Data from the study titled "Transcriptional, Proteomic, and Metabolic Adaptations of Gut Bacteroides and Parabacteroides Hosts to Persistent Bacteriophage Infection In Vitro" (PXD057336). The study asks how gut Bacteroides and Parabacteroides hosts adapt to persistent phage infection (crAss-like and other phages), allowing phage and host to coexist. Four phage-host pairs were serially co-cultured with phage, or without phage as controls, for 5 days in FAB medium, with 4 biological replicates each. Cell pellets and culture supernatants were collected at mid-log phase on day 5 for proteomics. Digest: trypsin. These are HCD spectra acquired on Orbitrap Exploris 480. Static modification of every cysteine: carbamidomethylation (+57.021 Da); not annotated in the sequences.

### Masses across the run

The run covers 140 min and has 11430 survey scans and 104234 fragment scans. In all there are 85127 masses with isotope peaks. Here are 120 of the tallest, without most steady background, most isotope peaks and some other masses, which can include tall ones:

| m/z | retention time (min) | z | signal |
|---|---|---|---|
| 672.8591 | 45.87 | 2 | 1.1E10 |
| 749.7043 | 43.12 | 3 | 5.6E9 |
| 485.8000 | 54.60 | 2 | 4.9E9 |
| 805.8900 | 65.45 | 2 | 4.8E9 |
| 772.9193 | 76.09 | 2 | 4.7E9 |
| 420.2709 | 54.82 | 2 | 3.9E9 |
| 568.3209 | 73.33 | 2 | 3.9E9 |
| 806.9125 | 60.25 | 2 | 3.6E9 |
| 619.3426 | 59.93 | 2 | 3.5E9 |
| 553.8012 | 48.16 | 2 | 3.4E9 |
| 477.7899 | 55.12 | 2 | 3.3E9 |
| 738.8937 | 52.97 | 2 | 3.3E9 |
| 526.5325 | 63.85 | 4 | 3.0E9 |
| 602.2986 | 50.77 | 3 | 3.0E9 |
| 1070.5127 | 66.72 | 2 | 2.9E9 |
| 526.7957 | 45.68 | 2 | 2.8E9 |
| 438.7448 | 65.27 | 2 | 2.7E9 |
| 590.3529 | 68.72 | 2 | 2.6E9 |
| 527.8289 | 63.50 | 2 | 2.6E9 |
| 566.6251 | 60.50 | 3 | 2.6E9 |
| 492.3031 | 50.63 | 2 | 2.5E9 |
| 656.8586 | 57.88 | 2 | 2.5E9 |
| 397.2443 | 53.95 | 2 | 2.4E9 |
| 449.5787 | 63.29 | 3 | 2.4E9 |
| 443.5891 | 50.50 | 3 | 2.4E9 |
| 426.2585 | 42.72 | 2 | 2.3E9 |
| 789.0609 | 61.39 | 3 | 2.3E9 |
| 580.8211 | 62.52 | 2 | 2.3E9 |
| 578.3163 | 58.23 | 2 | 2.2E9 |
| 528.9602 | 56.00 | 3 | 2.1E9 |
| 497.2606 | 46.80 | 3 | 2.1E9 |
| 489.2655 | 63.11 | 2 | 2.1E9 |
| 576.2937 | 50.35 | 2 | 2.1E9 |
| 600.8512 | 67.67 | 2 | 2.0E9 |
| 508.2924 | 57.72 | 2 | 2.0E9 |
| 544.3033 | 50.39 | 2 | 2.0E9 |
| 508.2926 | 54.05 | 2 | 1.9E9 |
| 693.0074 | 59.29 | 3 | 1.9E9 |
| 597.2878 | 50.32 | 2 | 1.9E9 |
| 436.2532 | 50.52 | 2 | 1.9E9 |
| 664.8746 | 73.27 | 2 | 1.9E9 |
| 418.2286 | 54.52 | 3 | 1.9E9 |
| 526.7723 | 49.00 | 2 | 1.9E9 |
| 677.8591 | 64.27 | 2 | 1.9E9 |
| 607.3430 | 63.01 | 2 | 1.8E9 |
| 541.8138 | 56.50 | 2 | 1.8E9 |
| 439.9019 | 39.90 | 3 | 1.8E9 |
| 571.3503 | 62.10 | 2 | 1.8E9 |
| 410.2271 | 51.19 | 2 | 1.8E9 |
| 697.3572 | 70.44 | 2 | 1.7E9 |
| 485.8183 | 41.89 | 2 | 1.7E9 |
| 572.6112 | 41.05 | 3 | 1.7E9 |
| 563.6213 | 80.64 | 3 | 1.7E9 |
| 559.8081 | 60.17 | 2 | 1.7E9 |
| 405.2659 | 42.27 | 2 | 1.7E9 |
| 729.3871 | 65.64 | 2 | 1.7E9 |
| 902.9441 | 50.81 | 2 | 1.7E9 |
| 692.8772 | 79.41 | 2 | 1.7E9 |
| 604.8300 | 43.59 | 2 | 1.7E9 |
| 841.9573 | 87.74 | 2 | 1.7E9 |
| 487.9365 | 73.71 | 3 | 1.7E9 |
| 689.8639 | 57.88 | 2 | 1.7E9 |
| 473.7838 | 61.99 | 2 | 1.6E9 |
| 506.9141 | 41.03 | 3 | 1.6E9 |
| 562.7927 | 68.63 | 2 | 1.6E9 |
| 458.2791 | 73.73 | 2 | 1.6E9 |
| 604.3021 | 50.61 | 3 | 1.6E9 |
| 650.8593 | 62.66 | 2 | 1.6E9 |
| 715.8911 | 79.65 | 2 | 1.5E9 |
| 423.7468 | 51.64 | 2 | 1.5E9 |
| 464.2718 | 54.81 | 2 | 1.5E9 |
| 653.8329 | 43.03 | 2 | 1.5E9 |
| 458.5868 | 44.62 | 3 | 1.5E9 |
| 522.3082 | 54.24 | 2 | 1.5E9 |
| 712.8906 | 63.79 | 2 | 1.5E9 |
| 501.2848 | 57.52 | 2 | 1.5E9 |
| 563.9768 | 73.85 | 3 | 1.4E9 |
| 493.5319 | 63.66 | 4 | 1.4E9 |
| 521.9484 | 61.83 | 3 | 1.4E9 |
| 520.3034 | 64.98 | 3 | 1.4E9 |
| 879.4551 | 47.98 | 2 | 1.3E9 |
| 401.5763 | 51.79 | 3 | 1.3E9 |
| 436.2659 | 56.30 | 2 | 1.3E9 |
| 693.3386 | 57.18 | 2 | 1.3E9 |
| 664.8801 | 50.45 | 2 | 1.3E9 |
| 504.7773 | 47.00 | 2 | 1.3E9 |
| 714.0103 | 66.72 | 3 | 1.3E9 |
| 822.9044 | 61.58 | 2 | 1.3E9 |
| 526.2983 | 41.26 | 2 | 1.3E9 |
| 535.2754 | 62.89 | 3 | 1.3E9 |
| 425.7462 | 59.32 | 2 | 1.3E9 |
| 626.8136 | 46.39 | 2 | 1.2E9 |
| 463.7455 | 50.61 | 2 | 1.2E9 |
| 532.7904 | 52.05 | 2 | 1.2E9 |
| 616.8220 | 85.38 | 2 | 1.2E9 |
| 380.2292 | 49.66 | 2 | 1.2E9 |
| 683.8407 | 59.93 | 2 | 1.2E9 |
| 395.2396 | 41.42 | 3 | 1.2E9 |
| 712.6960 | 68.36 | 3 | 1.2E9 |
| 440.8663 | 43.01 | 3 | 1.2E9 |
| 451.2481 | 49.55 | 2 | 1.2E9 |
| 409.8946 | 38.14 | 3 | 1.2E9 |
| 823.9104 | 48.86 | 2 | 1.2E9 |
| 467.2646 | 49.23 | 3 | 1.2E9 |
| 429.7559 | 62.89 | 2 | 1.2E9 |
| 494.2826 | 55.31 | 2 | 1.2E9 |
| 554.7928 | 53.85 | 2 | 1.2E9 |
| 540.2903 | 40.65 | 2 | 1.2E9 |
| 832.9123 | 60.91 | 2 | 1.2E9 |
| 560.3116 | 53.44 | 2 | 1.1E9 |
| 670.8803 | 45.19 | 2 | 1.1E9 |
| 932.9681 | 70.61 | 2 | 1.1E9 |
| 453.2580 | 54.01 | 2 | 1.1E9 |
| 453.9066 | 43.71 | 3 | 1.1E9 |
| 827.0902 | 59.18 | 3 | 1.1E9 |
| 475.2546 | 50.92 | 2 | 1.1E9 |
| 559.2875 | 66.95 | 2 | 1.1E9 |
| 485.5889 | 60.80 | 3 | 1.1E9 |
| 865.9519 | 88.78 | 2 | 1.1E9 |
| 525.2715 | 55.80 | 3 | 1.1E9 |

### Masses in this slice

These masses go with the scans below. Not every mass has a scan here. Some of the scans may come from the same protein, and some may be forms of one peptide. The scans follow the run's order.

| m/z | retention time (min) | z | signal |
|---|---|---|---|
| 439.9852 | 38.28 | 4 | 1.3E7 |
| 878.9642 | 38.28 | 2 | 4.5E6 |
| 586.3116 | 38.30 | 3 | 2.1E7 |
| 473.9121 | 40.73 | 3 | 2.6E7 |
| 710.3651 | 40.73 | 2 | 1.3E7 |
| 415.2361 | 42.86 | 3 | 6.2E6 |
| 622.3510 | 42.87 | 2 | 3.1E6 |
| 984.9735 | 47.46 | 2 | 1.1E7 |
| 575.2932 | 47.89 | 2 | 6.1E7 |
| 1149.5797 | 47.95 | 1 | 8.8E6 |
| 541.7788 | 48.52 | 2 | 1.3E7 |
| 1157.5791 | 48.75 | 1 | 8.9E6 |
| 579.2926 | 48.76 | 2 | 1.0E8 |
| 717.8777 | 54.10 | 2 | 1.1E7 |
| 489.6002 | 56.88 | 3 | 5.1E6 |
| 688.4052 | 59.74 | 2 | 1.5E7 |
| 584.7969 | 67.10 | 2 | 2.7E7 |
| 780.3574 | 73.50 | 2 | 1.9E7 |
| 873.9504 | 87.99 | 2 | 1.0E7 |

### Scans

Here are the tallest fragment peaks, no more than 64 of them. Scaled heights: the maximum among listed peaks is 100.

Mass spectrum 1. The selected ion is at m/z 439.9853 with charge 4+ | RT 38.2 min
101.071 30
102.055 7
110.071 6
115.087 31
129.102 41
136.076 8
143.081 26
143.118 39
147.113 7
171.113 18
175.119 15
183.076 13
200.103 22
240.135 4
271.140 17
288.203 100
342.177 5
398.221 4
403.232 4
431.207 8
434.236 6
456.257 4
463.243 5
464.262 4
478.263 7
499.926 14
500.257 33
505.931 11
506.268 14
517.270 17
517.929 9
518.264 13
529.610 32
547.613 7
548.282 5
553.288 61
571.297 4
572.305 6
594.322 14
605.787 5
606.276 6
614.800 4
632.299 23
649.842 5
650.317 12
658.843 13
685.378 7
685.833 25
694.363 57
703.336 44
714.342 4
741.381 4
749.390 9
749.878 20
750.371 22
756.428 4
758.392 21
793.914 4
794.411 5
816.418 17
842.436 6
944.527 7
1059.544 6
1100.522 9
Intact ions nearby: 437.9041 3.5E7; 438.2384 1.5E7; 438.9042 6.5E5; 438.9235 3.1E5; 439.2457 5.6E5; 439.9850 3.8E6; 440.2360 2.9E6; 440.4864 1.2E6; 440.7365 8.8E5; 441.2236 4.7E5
Peaks accounted for: 175.119 is y1; 288.203 is y2; 403.232 is y3; 517.270 is y4; 632.299 is y5; 703.336 is y6; 816.418 is y7; 1059.544 is y9; 594.322 is y10++; 658.843 is y11++; 694.363 is y12++; 463.243 is y12+++; 758.392 is y13++; 505.931 is y13+++; 793.914 is y14++; 529.610 is y14+++; 553.288 is y15+++; 171.113 is b2; 649.842 is y11-H2O++; 749.390 is y13-H2O++; 749.878 is y13-NH3++; 143.118 is a2; 115.087 is AA-CO internal; 143.081 is AA internal; 200.103 is AQ internal; 271.140 is AAQ internal; 342.177 is AAQA internal; 101.071 is imm(Q); 102.055 is imm(E); 506.268 is y13+++ iso1; 794.411 is y14++ iso1
Plausible peptides:
1) VAAQAEKDKLADNDIR, 99%
Source protein: Pyruvate kinase (pyk, A0A6N2QYU3, Bacteroides intestinalis)

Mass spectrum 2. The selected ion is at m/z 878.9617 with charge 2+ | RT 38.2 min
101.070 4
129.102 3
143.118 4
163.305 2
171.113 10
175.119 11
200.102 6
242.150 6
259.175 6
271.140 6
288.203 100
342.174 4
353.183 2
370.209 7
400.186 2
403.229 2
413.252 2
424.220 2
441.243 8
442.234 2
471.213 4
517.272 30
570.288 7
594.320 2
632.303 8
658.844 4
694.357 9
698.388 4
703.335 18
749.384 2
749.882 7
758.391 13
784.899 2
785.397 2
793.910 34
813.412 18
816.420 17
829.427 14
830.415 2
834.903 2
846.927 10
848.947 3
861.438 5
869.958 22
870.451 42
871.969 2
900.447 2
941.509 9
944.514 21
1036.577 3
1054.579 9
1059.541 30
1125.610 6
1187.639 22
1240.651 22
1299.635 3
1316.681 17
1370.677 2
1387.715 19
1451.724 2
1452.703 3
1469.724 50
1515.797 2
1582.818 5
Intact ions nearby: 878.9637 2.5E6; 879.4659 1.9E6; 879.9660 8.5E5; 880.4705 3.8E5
The same neutral mass as scan 1, at another charge and at about the same time. Shared peaks include scan 1's y6, y7, y9, y10++, y11++, y12++, y13++ and y14++.
Peaks accounted for: 175.119 is y1; 288.203 is y2; 403.229 is y3; 517.272 is y4; 632.303 is y5; 703.335 is y6; 816.420 is y7; 944.514 is y8; 1059.541 is y9; 1187.639 is y10; 594.320 is y10++; 1316.681 is y11; 658.844 is y11++; 1387.715 is y12; 694.357 is y12++; 758.391 is y13++; 793.910 is y14++; 829.427 is y15++; 171.113 is b2; 242.150 is b3; 370.209 is b4; 441.243 is b5; 570.288 is b6; 698.388 is b7; 813.412 is b8; 941.509 is b9; 1054.579 is b10; 1240.651 is b12; 1469.724 is b14; 1582.818 is b15; 1370.677 is y12-NH3; 749.384 is y13-H2O++; 749.882 is y13-NH3++; 784.899 is y14-H2O++; 785.397 is y14-NH3++; 353.183 is b4-NH3; 424.220 is b5-NH3; 1036.577 is b10-H2O; 1451.724 is b14-H2O; 1452.703 is b14-NH3; 143.118 is a2; 413.252 is a5; 869.958 is prec-H2O++; 870.451 is prec-NH3++; 200.102 is AQ internal; 271.140 is AAQ internal; 101.070 is imm(Q)
Plausible peptides:
1) VAAQAEKDKLADNDIR, 99%
Source protein: Pyruvate kinase (pyk, A0A6N2QYU3, Bacteroides intestinalis)

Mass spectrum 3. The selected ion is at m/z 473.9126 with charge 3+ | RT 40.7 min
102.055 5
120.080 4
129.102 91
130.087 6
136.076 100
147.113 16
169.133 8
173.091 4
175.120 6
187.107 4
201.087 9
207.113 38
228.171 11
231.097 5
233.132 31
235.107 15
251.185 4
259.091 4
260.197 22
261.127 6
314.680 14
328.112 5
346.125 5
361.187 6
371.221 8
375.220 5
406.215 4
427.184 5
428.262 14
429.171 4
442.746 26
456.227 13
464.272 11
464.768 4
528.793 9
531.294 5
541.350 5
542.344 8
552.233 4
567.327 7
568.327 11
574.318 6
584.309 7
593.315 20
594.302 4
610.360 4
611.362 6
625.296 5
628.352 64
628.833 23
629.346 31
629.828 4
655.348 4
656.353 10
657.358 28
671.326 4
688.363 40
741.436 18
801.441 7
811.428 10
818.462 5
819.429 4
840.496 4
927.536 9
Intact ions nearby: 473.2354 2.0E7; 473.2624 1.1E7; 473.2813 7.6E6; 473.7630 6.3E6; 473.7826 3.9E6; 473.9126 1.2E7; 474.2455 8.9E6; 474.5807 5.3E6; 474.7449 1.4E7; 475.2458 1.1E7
Peaks accounted for: 175.120 is y1; 531.294 is y4; 628.352 is y5; 314.680 is y5++; 741.436 is y6; 371.221 is y6++; 927.536 is y8; 464.272 is y8++; 528.793 is y9++; 593.315 is y10++; 628.833 is y11++; 235.107 is b2; 584.309 is y10-H2O++; 207.113 is a2; 173.091 is AE-CO internal; 187.107 is SV internal; 201.087 is AE internal; 231.097 is EE-CO internal; 259.091 is EE internal; 328.112 is EES-H2O internal; 346.125 is EES internal; 102.055 is imm(E); 136.076 is imm(Y)
Plausible peptides:
1) YAEESVLPNKNR, 99%
Source protein: Pyruvate kinase (pyk, A0A6N2QYU3, Bacteroides intestinalis)
Likely also present: M[Oxidation]INAQDIK, charge 2, m/z 474.74; its peaks: 147.113 is y1; 260.197 is y2; 261.127 is b2; 375.220 is y3; 574.318 is y5; 688.363 is y6; 801.441 is y7

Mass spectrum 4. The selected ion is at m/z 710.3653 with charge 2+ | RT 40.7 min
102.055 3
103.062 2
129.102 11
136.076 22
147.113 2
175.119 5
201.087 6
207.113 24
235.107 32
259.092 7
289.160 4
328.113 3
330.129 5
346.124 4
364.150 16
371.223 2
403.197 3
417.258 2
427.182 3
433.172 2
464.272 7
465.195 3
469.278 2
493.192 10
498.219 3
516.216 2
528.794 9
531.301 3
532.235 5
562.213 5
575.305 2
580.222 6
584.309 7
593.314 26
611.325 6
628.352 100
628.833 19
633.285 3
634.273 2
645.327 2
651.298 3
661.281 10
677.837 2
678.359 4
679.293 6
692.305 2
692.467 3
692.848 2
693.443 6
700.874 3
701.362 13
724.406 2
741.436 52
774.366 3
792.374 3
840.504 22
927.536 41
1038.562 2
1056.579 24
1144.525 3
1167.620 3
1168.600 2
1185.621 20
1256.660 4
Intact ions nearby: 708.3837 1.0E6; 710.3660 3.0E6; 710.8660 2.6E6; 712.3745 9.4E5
Same neutral mass as scan 3, in a different charge state and at about the same time. Recurring here: that scan's y5, y6, y6++, y8, y8++, y9++, y10++ and y11++.
Peaks accounted for: 175.119 is y1; 289.160 is y2; 417.258 is y3; 531.301 is y4; 628.352 is y5; 741.436 is y6; 371.223 is y6++; 840.504 is y7; 927.536 is y8; 464.272 is y8++; 1056.579 is y9; 528.794 is y9++; 1185.621 is y10; 593.314 is y10++; 1256.660 is y11; 628.833 is y11++; 235.107 is b2; 364.150 is b3; 493.192 is b4; 580.222 is b5; 679.293 is b6; 792.374 is b7; 611.325 is y5-NH3; 724.406 is y6-NH3; 1038.562 is y9-H2O; 1167.620 is y10-H2O; 1168.600 is y10-NH3; 584.309 is y10-H2O++; 562.213 is b5-H2O; 661.281 is b6-H2O; 774.366 is b7-H2O; 207.113 is a2; 465.195 is a4; 651.298 is a6; 701.362 is prec-H2O++; 201.087 is AE internal; 259.092 is EE internal; 328.113 is EES-H2O internal; 330.129 is AEE internal; 346.124 is EES internal; 102.055 is imm(E); 136.076 is imm(Y)
Plausible peptides:
1) YAEESVLPNKNR, 99%
Source protein: Pyruvate kinase (pyk, A0A6N2QYU3, Bacteroides intestinalis)

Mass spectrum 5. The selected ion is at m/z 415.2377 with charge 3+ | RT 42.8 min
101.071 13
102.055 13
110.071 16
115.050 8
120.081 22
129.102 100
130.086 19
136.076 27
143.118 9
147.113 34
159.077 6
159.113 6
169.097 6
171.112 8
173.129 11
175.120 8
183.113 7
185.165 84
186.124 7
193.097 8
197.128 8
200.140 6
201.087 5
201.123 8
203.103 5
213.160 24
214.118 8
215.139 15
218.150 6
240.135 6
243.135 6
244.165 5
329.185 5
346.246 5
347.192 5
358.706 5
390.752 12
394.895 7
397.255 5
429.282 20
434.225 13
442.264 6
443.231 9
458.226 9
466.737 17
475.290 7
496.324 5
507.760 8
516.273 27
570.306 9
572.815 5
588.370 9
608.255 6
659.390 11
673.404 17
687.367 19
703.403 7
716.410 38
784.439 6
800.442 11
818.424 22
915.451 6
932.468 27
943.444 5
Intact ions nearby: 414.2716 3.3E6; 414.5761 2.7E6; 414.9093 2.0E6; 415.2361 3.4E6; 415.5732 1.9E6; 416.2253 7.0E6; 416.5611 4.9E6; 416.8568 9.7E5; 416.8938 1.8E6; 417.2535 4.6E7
Peaks accounted for: 147.113 is y1; 218.150 is y2; 346.246 is y3; 475.290 is y4; 588.370 is y5; 703.403 is y6; 818.424 is y7; 932.468 is y8; 466.737 is y8++; 516.273 is y9++; 572.815 is y10++; 213.160 is b2; 129.102 is y1-H2O; 130.086 is y1-NH3; 200.140 is y2-H2O; 201.123 is y2-NH3; 915.451 is y8-NH3; 458.226 is y8-NH3++; 507.760 is y9-NH3++; 185.165 is a2; 329.185 is EKA internal; 442.264 is LEKA internal; 102.055 is imm(E)
Plausible peptides:
1) VIVNDDLEKAK, 90%
Source protein: Guanylate kinase (gmk, A0A3E4KQE9, Bacteroides intestinalis)

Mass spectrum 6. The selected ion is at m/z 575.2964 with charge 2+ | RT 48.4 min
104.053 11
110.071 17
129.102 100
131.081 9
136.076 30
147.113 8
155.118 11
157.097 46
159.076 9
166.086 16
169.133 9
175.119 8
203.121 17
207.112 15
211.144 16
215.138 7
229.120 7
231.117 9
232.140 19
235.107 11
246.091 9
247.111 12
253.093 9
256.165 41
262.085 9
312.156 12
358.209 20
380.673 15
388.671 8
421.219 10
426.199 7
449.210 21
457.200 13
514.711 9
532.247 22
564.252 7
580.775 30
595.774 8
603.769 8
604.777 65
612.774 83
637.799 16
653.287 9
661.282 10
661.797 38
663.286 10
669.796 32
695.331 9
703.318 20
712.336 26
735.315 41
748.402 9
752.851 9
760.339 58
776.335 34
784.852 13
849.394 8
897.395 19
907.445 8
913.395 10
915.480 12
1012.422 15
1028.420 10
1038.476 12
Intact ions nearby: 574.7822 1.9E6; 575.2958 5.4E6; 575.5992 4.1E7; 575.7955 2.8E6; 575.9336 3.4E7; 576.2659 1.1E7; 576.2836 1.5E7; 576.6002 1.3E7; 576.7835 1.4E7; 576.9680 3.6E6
Relative to scan 4, this peptide measures about 270.14 Da lighter. Recurring here: scan 4's b2. Shifted by that mass: scan 4's y5 to 358.209 (y3 here), y10 to 915.480 (y8 here).
Peaks accounted for: 147.113 is y1; 358.209 is y3; 915.480 is y8; 235.107 is b2; 129.102 is y1-H2O; 661.282 is b6-H2O; 207.112 is a2; 136.076 is imm(Y)
Plausible peptides:
1) YAEESVLPNK, 90%
Source protein: Pyruvate kinase (pyk, A0A6N2QYU3, Bacteroides intestinalis)
Likely also present: GVVM[Oxidation]NPVDHPMGGGEGR, charge 3, m/z 575.60; its peaks: 157.097 is b2; 175.119 is y1; 232.140 is y2; 256.165 is b3; 532.247 is y6; 663.286 is y7; 760.339 is y8; 897.395 is y9; 1012.422 is y10

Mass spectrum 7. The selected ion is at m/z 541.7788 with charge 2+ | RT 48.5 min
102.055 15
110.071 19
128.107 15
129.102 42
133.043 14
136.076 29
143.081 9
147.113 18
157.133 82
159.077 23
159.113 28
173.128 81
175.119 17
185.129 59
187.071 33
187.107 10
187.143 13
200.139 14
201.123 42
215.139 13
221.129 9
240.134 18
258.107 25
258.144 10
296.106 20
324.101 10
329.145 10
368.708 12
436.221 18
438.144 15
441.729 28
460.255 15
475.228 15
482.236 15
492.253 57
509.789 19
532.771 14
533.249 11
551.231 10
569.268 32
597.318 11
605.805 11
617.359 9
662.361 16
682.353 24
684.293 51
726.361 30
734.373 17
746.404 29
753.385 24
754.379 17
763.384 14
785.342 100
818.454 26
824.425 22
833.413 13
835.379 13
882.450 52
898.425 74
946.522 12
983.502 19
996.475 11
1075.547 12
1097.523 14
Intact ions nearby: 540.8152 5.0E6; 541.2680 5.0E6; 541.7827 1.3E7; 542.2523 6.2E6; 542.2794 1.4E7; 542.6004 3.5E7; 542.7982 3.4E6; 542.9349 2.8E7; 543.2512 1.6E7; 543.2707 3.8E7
Peaks accounted for: 175.119 is y1; 482.236 is y4; 569.268 is y5; 684.293 is y6; 785.342 is y7; 898.425 is y8; 185.129 is b2; 157.133 is a2; 532.771 is prec-H2O++; 136.076 is imm(Y)
Plausible peptides:
1) AIITDSYSGR, 99%
Source protein: Pyruvate kinase (pyk, A0A6N2QYU3, Bacteroides intestinalis)
Likely also present: DAAAASLYGSR, charge 2, m/z 541.27; its peaks: 187.071 is b2; 258.107 is b3; 329.145 is b4; 682.353 is y6; 753.385 is y7; 824.425 is y8

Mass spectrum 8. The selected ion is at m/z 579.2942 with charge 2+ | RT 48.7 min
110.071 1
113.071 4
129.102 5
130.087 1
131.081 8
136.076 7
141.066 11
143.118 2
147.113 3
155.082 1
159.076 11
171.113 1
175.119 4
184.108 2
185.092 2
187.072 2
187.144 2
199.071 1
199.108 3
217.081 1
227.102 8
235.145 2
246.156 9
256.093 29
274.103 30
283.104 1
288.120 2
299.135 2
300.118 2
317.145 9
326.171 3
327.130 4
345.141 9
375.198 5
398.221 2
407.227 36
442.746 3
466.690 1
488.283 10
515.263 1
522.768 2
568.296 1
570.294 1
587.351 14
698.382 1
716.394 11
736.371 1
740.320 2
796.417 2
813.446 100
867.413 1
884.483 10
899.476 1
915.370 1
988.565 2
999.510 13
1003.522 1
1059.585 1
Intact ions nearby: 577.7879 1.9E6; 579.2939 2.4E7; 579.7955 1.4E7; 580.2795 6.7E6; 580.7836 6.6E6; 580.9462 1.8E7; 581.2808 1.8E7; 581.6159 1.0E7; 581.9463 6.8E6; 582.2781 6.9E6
Peaks accounted for: 175.119 is y1; 246.156 is y2; 375.198 is y3; 488.283 is y4; 587.351 is y5; 716.394 is y6; 813.446 is y7; 407.227 is y7++; 884.483 is y8; 442.746 is y8++; 999.510 is y9; 159.076 is b2; 274.103 is b3; 345.141 is b4; 698.382 is y6-H2O; 796.417 is y7-NH3; 398.221 is y7-H2O++; 141.066 is b2-H2O; 256.093 is b3-H2O; 327.130 is b4-H2O; 131.081 is a2; 317.145 is a4; 187.072 is DA internal; 199.071 is TD-H2O internal; 199.108 is PE-CO internal; 217.081 is TD internal; 227.102 is PE internal; 288.120 is TDA internal; 326.171 is PEV internal; 568.296 is PEVIE internal
Plausible peptides:
1) GTDAPEVIEAR, 99%
Source protein: Guanylate kinase (gmk, A0A3E4KQE9, Bacteroides intestinalis)

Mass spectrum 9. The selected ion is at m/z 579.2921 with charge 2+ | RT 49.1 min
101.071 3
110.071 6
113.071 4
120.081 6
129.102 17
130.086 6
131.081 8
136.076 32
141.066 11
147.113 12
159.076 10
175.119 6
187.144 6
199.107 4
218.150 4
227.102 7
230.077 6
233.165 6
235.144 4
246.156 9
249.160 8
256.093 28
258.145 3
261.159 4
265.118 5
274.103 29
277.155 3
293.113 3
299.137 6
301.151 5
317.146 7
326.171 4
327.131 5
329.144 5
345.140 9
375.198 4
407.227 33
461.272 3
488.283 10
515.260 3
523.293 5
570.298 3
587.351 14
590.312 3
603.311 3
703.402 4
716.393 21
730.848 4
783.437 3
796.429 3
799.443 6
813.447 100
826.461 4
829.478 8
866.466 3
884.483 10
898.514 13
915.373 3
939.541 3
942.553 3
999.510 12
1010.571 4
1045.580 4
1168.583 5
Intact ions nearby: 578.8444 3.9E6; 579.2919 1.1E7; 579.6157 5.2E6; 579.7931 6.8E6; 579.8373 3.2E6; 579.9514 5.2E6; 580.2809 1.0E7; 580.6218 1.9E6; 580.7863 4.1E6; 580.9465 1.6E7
Same precursor as scan 8 and at about the same time. Recurring here: that scan's y3, y4, y5, y6, y7, y7++, y8 and y9.
Peaks accounted for: 175.119 is y1; 246.156 is y2; 375.198 is y3; 488.283 is y4; 587.351 is y5; 716.393 is y6; 813.447 is y7; 407.227 is y7++; 884.483 is y8; 999.510 is y9; 159.076 is b2; 274.103 is b3; 345.140 is b4; 866.466 is y8-H2O; 141.066 is b2-H2O; 256.093 is b3-H2O; 327.131 is b4-H2O; 131.081 is a2; 317.146 is a4; 199.107 is PE-CO internal; 227.102 is PE internal; 326.171 is PEV internal
Plausible peptides:
1) GTDAPEVIEAR, 99%
Source protein: Guanylate kinase (gmk, A0A3E4KQE9, Bacteroides intestinalis)
Likely also present: IYYESNTYLEGKEK, charge 3, m/z 579.62; its peaks: 147.113 is y1; 277.155 is b2; 461.272 is y4; 590.312 is y5; 703.402 is y6; 1168.583 is y10

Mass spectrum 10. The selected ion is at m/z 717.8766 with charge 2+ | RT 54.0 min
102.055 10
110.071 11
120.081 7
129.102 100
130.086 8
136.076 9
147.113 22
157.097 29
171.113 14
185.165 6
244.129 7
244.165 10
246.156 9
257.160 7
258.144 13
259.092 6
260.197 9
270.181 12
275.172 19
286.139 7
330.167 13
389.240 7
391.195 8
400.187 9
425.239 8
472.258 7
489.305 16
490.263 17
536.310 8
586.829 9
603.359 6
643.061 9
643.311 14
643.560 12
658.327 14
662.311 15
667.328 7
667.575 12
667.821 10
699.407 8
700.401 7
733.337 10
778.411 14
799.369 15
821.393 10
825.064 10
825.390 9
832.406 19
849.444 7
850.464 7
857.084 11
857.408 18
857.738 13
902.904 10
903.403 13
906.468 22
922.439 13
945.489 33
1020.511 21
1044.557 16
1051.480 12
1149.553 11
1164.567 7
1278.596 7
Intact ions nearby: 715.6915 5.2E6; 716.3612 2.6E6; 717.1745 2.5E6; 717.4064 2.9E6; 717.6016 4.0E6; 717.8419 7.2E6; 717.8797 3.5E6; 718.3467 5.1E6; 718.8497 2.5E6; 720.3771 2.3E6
Peaks accounted for: 147.113 is y1; 389.240 is y3; 733.337 is y6; 832.406 is y7; 945.489 is y8; 1044.557 is y9; 586.829 is y10++; 391.195 is b3; 490.263 is b4; 129.102 is y1-H2O; 130.086 is y1-NH3; 258.144 is y2-H2O; 472.258 is b4-H2O; 102.055 is imm(E); 120.081 is imm(F)
Plausible peptides:
1) FDKVIVNDDLEK, 99%
Source protein: Guanylate kinase (gmk, A0A3E4KQE9, Bacteroides intestinalis)
Likely also present: GVEENGANQFEIK, charge 2, m/z 717.85; its peaks: 157.097 is b2; 260.197 is y2; 286.139 is b3; 536.310 is y4; 778.411 is y6; 849.444 is y7; 906.468 is y8; 1020.511 is y9; 1149.553 is y10; 1278.596 is y11

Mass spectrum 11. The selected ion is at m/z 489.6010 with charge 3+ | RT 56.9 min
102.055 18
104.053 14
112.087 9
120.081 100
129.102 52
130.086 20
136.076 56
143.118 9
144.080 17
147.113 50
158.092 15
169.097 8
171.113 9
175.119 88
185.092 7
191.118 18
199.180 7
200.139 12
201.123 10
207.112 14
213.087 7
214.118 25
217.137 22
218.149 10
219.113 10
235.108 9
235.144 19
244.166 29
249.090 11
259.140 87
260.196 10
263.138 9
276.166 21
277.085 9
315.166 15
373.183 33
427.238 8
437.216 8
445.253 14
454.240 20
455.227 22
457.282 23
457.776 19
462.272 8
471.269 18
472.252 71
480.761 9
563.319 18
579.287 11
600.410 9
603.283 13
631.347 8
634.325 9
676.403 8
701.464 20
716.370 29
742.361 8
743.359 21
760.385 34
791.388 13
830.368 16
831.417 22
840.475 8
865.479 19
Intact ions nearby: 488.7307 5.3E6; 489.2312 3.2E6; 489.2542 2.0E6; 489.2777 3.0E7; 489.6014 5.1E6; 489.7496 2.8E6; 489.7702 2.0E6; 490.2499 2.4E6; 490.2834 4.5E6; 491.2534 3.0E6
Peaks accounted for: 147.113 is y1; 244.166 is y2; 462.272 is y4; 563.319 is y5; 676.403 is y6; 171.113 is b2; 791.388 is b7; 129.102 is y1-H2O; 130.086 is y1-NH3; 143.118 is a2; 102.055 is imm(E); 120.081 is imm(F); 136.076 is imm(Y)
Plausible peptides:
1) VAKAEYELTFAPK, 99%
Source protein: Guanylate kinase (gmk, A0A3E4KQE9, Bacteroides intestinalis)

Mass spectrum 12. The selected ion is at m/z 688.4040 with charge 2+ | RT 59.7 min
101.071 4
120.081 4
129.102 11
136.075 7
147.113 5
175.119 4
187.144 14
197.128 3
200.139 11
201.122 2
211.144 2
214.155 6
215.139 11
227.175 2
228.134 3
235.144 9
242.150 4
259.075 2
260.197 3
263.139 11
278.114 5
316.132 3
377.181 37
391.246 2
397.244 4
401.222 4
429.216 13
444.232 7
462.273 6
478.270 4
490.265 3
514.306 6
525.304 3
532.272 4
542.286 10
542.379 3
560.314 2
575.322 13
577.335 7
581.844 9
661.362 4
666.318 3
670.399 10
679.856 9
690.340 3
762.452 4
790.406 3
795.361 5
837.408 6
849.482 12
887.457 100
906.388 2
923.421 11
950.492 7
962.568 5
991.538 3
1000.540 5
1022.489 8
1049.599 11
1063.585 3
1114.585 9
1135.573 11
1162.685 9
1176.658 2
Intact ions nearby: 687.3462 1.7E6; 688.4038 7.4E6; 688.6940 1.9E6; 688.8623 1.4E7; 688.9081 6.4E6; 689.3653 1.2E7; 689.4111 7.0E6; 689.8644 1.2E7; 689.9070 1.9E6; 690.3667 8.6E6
Peaks accounted for: 147.113 is y1; 532.272 is y6; 690.340 is y8; 837.408 is y9; 950.492 is y10; 1063.585 is y11; 1176.658 is y12; 200.139 is b2; 129.102 is y1-H2O; 120.081 is imm(F)
Plausible peptides:
1) AKLIIFSAPSGSGK, 90%
Source protein: Guanylate kinase (gmk, A0A3E4KQE9, Bacteroides intestinalis)
Likely also present: VYNIPESATAVGR, charge 2, m/z 688.86; its peaks: 175.119 is y1; 263.139 is b2; 377.181 is b3; 490.265 is b4; 661.362 is y7; 790.406 is y8; 887.457 is y9; 1000.540 is y10; 1114.585 is y11

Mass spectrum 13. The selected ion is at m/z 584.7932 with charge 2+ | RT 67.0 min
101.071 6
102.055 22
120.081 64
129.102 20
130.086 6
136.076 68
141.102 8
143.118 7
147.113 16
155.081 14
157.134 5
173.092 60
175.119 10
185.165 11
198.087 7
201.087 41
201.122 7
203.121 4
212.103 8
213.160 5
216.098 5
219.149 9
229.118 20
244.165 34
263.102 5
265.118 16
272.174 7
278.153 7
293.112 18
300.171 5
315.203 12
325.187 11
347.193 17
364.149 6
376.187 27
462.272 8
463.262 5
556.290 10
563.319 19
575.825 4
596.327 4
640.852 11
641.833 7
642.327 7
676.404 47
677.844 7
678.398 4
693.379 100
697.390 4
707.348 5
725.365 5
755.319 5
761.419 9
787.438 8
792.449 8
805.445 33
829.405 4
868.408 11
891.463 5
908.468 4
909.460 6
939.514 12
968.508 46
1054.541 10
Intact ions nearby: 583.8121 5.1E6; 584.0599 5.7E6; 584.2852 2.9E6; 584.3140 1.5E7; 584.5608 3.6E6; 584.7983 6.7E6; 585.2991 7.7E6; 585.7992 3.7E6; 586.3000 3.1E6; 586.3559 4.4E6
Relative to scan 11, this peptide measures about 298.21 Da lighter. Recurring here: that scan's y1, y2, y4, y5 and y6.
Peaks accounted for: 147.113 is y1; 244.165 is y2; 315.203 is y3; 462.272 is y4; 563.319 is y5; 676.404 is y6; 805.445 is y7; 968.508 is y8; 201.087 is b2; 364.149 is b3; 129.102 is y1-H2O; 130.086 is y1-NH3; 787.438 is y7-H2O; 173.092 is a2; 265.118 is EY-CO internal; 293.112 is EY internal; 102.055 is imm(E); 120.081 is imm(F); 136.076 is imm(Y)
Plausible peptides:
1) AEYELTFAPK, 90%
Source protein: Guanylate kinase (gmk, A0A3E4KQE9, Bacteroides intestinalis)

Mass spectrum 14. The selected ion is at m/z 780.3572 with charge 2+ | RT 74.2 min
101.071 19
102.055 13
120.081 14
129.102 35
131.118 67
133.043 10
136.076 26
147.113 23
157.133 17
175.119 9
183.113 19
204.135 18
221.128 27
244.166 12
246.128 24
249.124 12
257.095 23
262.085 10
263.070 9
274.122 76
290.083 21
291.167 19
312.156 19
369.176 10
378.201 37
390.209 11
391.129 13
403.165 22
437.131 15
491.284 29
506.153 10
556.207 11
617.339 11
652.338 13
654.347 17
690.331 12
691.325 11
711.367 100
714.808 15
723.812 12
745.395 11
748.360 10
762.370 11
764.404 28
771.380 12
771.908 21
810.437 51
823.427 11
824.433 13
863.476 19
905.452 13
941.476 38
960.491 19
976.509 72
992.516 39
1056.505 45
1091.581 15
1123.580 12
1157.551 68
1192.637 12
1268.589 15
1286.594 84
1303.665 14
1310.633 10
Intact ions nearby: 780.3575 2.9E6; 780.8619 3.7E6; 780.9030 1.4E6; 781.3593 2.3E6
Peaks accounted for: 147.113 is y1; 204.135 is y2; 291.167 is y3; 378.201 is y4; 491.284 is y5; 654.347 is y6; 711.367 is y7; 810.437 is y8; 941.476 is y9; 1056.505 is y10; 1157.551 is y11; 1286.594 is y12; 723.812 is y13++; 274.122 is b2; 403.165 is b3; 129.102 is y1-H2O; 1268.589 is y12-H2O; 714.808 is y13-H2O++; 246.128 is a2; 262.085 is CE-CO internal; 290.083 is CE internal; 391.129 is CET internal; 506.153 is CETD internal; 102.055 is imm(E); 133.043 is imm(C(cam)); 136.076 is imm(Y)
Plausible peptides:
1) LCETDMVGYLSSGK, 99%
Source protein: Pyruvate kinase (pyk, A0A6N2QYU3, Bacteroides intestinalis)

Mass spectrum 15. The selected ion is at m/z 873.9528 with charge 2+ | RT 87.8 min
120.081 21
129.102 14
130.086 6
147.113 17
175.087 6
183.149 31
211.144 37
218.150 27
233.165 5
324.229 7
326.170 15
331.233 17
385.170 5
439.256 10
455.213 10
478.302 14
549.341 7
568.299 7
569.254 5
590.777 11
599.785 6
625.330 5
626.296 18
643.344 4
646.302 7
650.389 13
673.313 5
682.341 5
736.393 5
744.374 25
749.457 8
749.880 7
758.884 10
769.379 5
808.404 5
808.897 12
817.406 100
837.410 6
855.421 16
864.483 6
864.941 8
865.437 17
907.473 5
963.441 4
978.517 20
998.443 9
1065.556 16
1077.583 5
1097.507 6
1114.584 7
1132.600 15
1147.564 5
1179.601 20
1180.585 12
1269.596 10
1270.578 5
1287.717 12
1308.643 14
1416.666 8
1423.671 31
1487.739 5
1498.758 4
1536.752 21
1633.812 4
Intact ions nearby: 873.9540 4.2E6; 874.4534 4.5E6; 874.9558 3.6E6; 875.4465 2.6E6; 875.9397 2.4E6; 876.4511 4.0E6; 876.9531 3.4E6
Peaks accounted for: 147.113 is y1; 218.150 is y2; 331.233 is y3; 478.302 is y4; 549.341 is y5; 650.389 is y6; 749.457 is y7; 864.483 is y8; 978.517 is y9; 1065.556 is y10; 1179.601 is y11; 1308.643 is y12; 1423.671 is y13; 1536.752 is y14; 1633.812 is y15; 817.406 is y15++; 211.144 is b2; 324.229 is b3; 439.256 is b4; 568.299 is b5; 682.341 is b6; 769.379 is b7; 998.443 is b9; 1097.507 is b10; 1269.596 is b12; 1416.666 is b13; 129.102 is y1-H2O; 130.086 is y1-NH3; 808.404 is y15-H2O++; 808.897 is y15-NH3++; 183.149 is a2; 864.941 is prec-H2O++; 865.437 is prec-NH3++; 326.170 is PLD internal; 455.213 is PLDE internal; 569.254 is PLDEN internal; 120.081 is imm(F)
Plausible peptides:
1) IPLDENSNDVTAFLAK, 99%
Source protein: Pyruvate kinase (pyk, A0A6N2QYU3, Bacteroides intestinalis)

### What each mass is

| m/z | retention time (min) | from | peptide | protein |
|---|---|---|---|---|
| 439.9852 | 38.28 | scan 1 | VAAQAEKDKLADNDIR | pyk |
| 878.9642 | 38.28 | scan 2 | VAAQAEKDKLADNDIR | pyk |
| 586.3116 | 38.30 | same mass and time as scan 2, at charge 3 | VAAQAEKDKLADNDIR | pyk |
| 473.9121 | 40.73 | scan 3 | YAEESVLPNKNR | pyk |
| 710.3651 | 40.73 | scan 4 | YAEESVLPNKNR | pyk |
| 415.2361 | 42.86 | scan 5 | VIVNDDLEKAK | gmk |
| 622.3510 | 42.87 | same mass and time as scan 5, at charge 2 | VIVNDDLEKAK | gmk |
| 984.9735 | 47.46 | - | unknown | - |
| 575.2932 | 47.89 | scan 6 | YAEESVLPNK | pyk |
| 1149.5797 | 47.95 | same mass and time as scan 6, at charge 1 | YAEESVLPNK | pyk |
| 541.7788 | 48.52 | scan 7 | AIITDSYSGR | pyk |
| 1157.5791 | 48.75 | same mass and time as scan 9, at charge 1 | GTDAPEVIEAR | gmk |
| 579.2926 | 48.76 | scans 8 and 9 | GTDAPEVIEAR | gmk |
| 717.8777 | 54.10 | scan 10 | FDKVIVNDDLEK | gmk |
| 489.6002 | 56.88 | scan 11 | VAKAEYELTFAPK | gmk |
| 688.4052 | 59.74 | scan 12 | AKLIIFSAPSGSGK | gmk |
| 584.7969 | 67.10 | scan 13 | AEYELTFAPK | gmk |
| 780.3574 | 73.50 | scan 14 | LCETDMVGYLSSGK | pyk |
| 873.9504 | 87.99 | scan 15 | IPLDENSNDVTAFLAK | pyk |

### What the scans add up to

- Scans 1, 2, 3, 4, 6, 7, 14 and 15: 6 peptides of Pyruvate kinase (pyk, A0A6N2QYU3, Bacteroides intestinalis). These scans cover residues 326-357, 370-379, 440-453 and 472-483 of its 485 residues.
- Scans 5, 8, 9, 10, 11, 12 and 13: 6 peptides of Guanylate kinase (gmk, A0A3E4KQE9, Bacteroides intestinalis). These scans cover residues 2-15 and 137-174 of its 187 residues.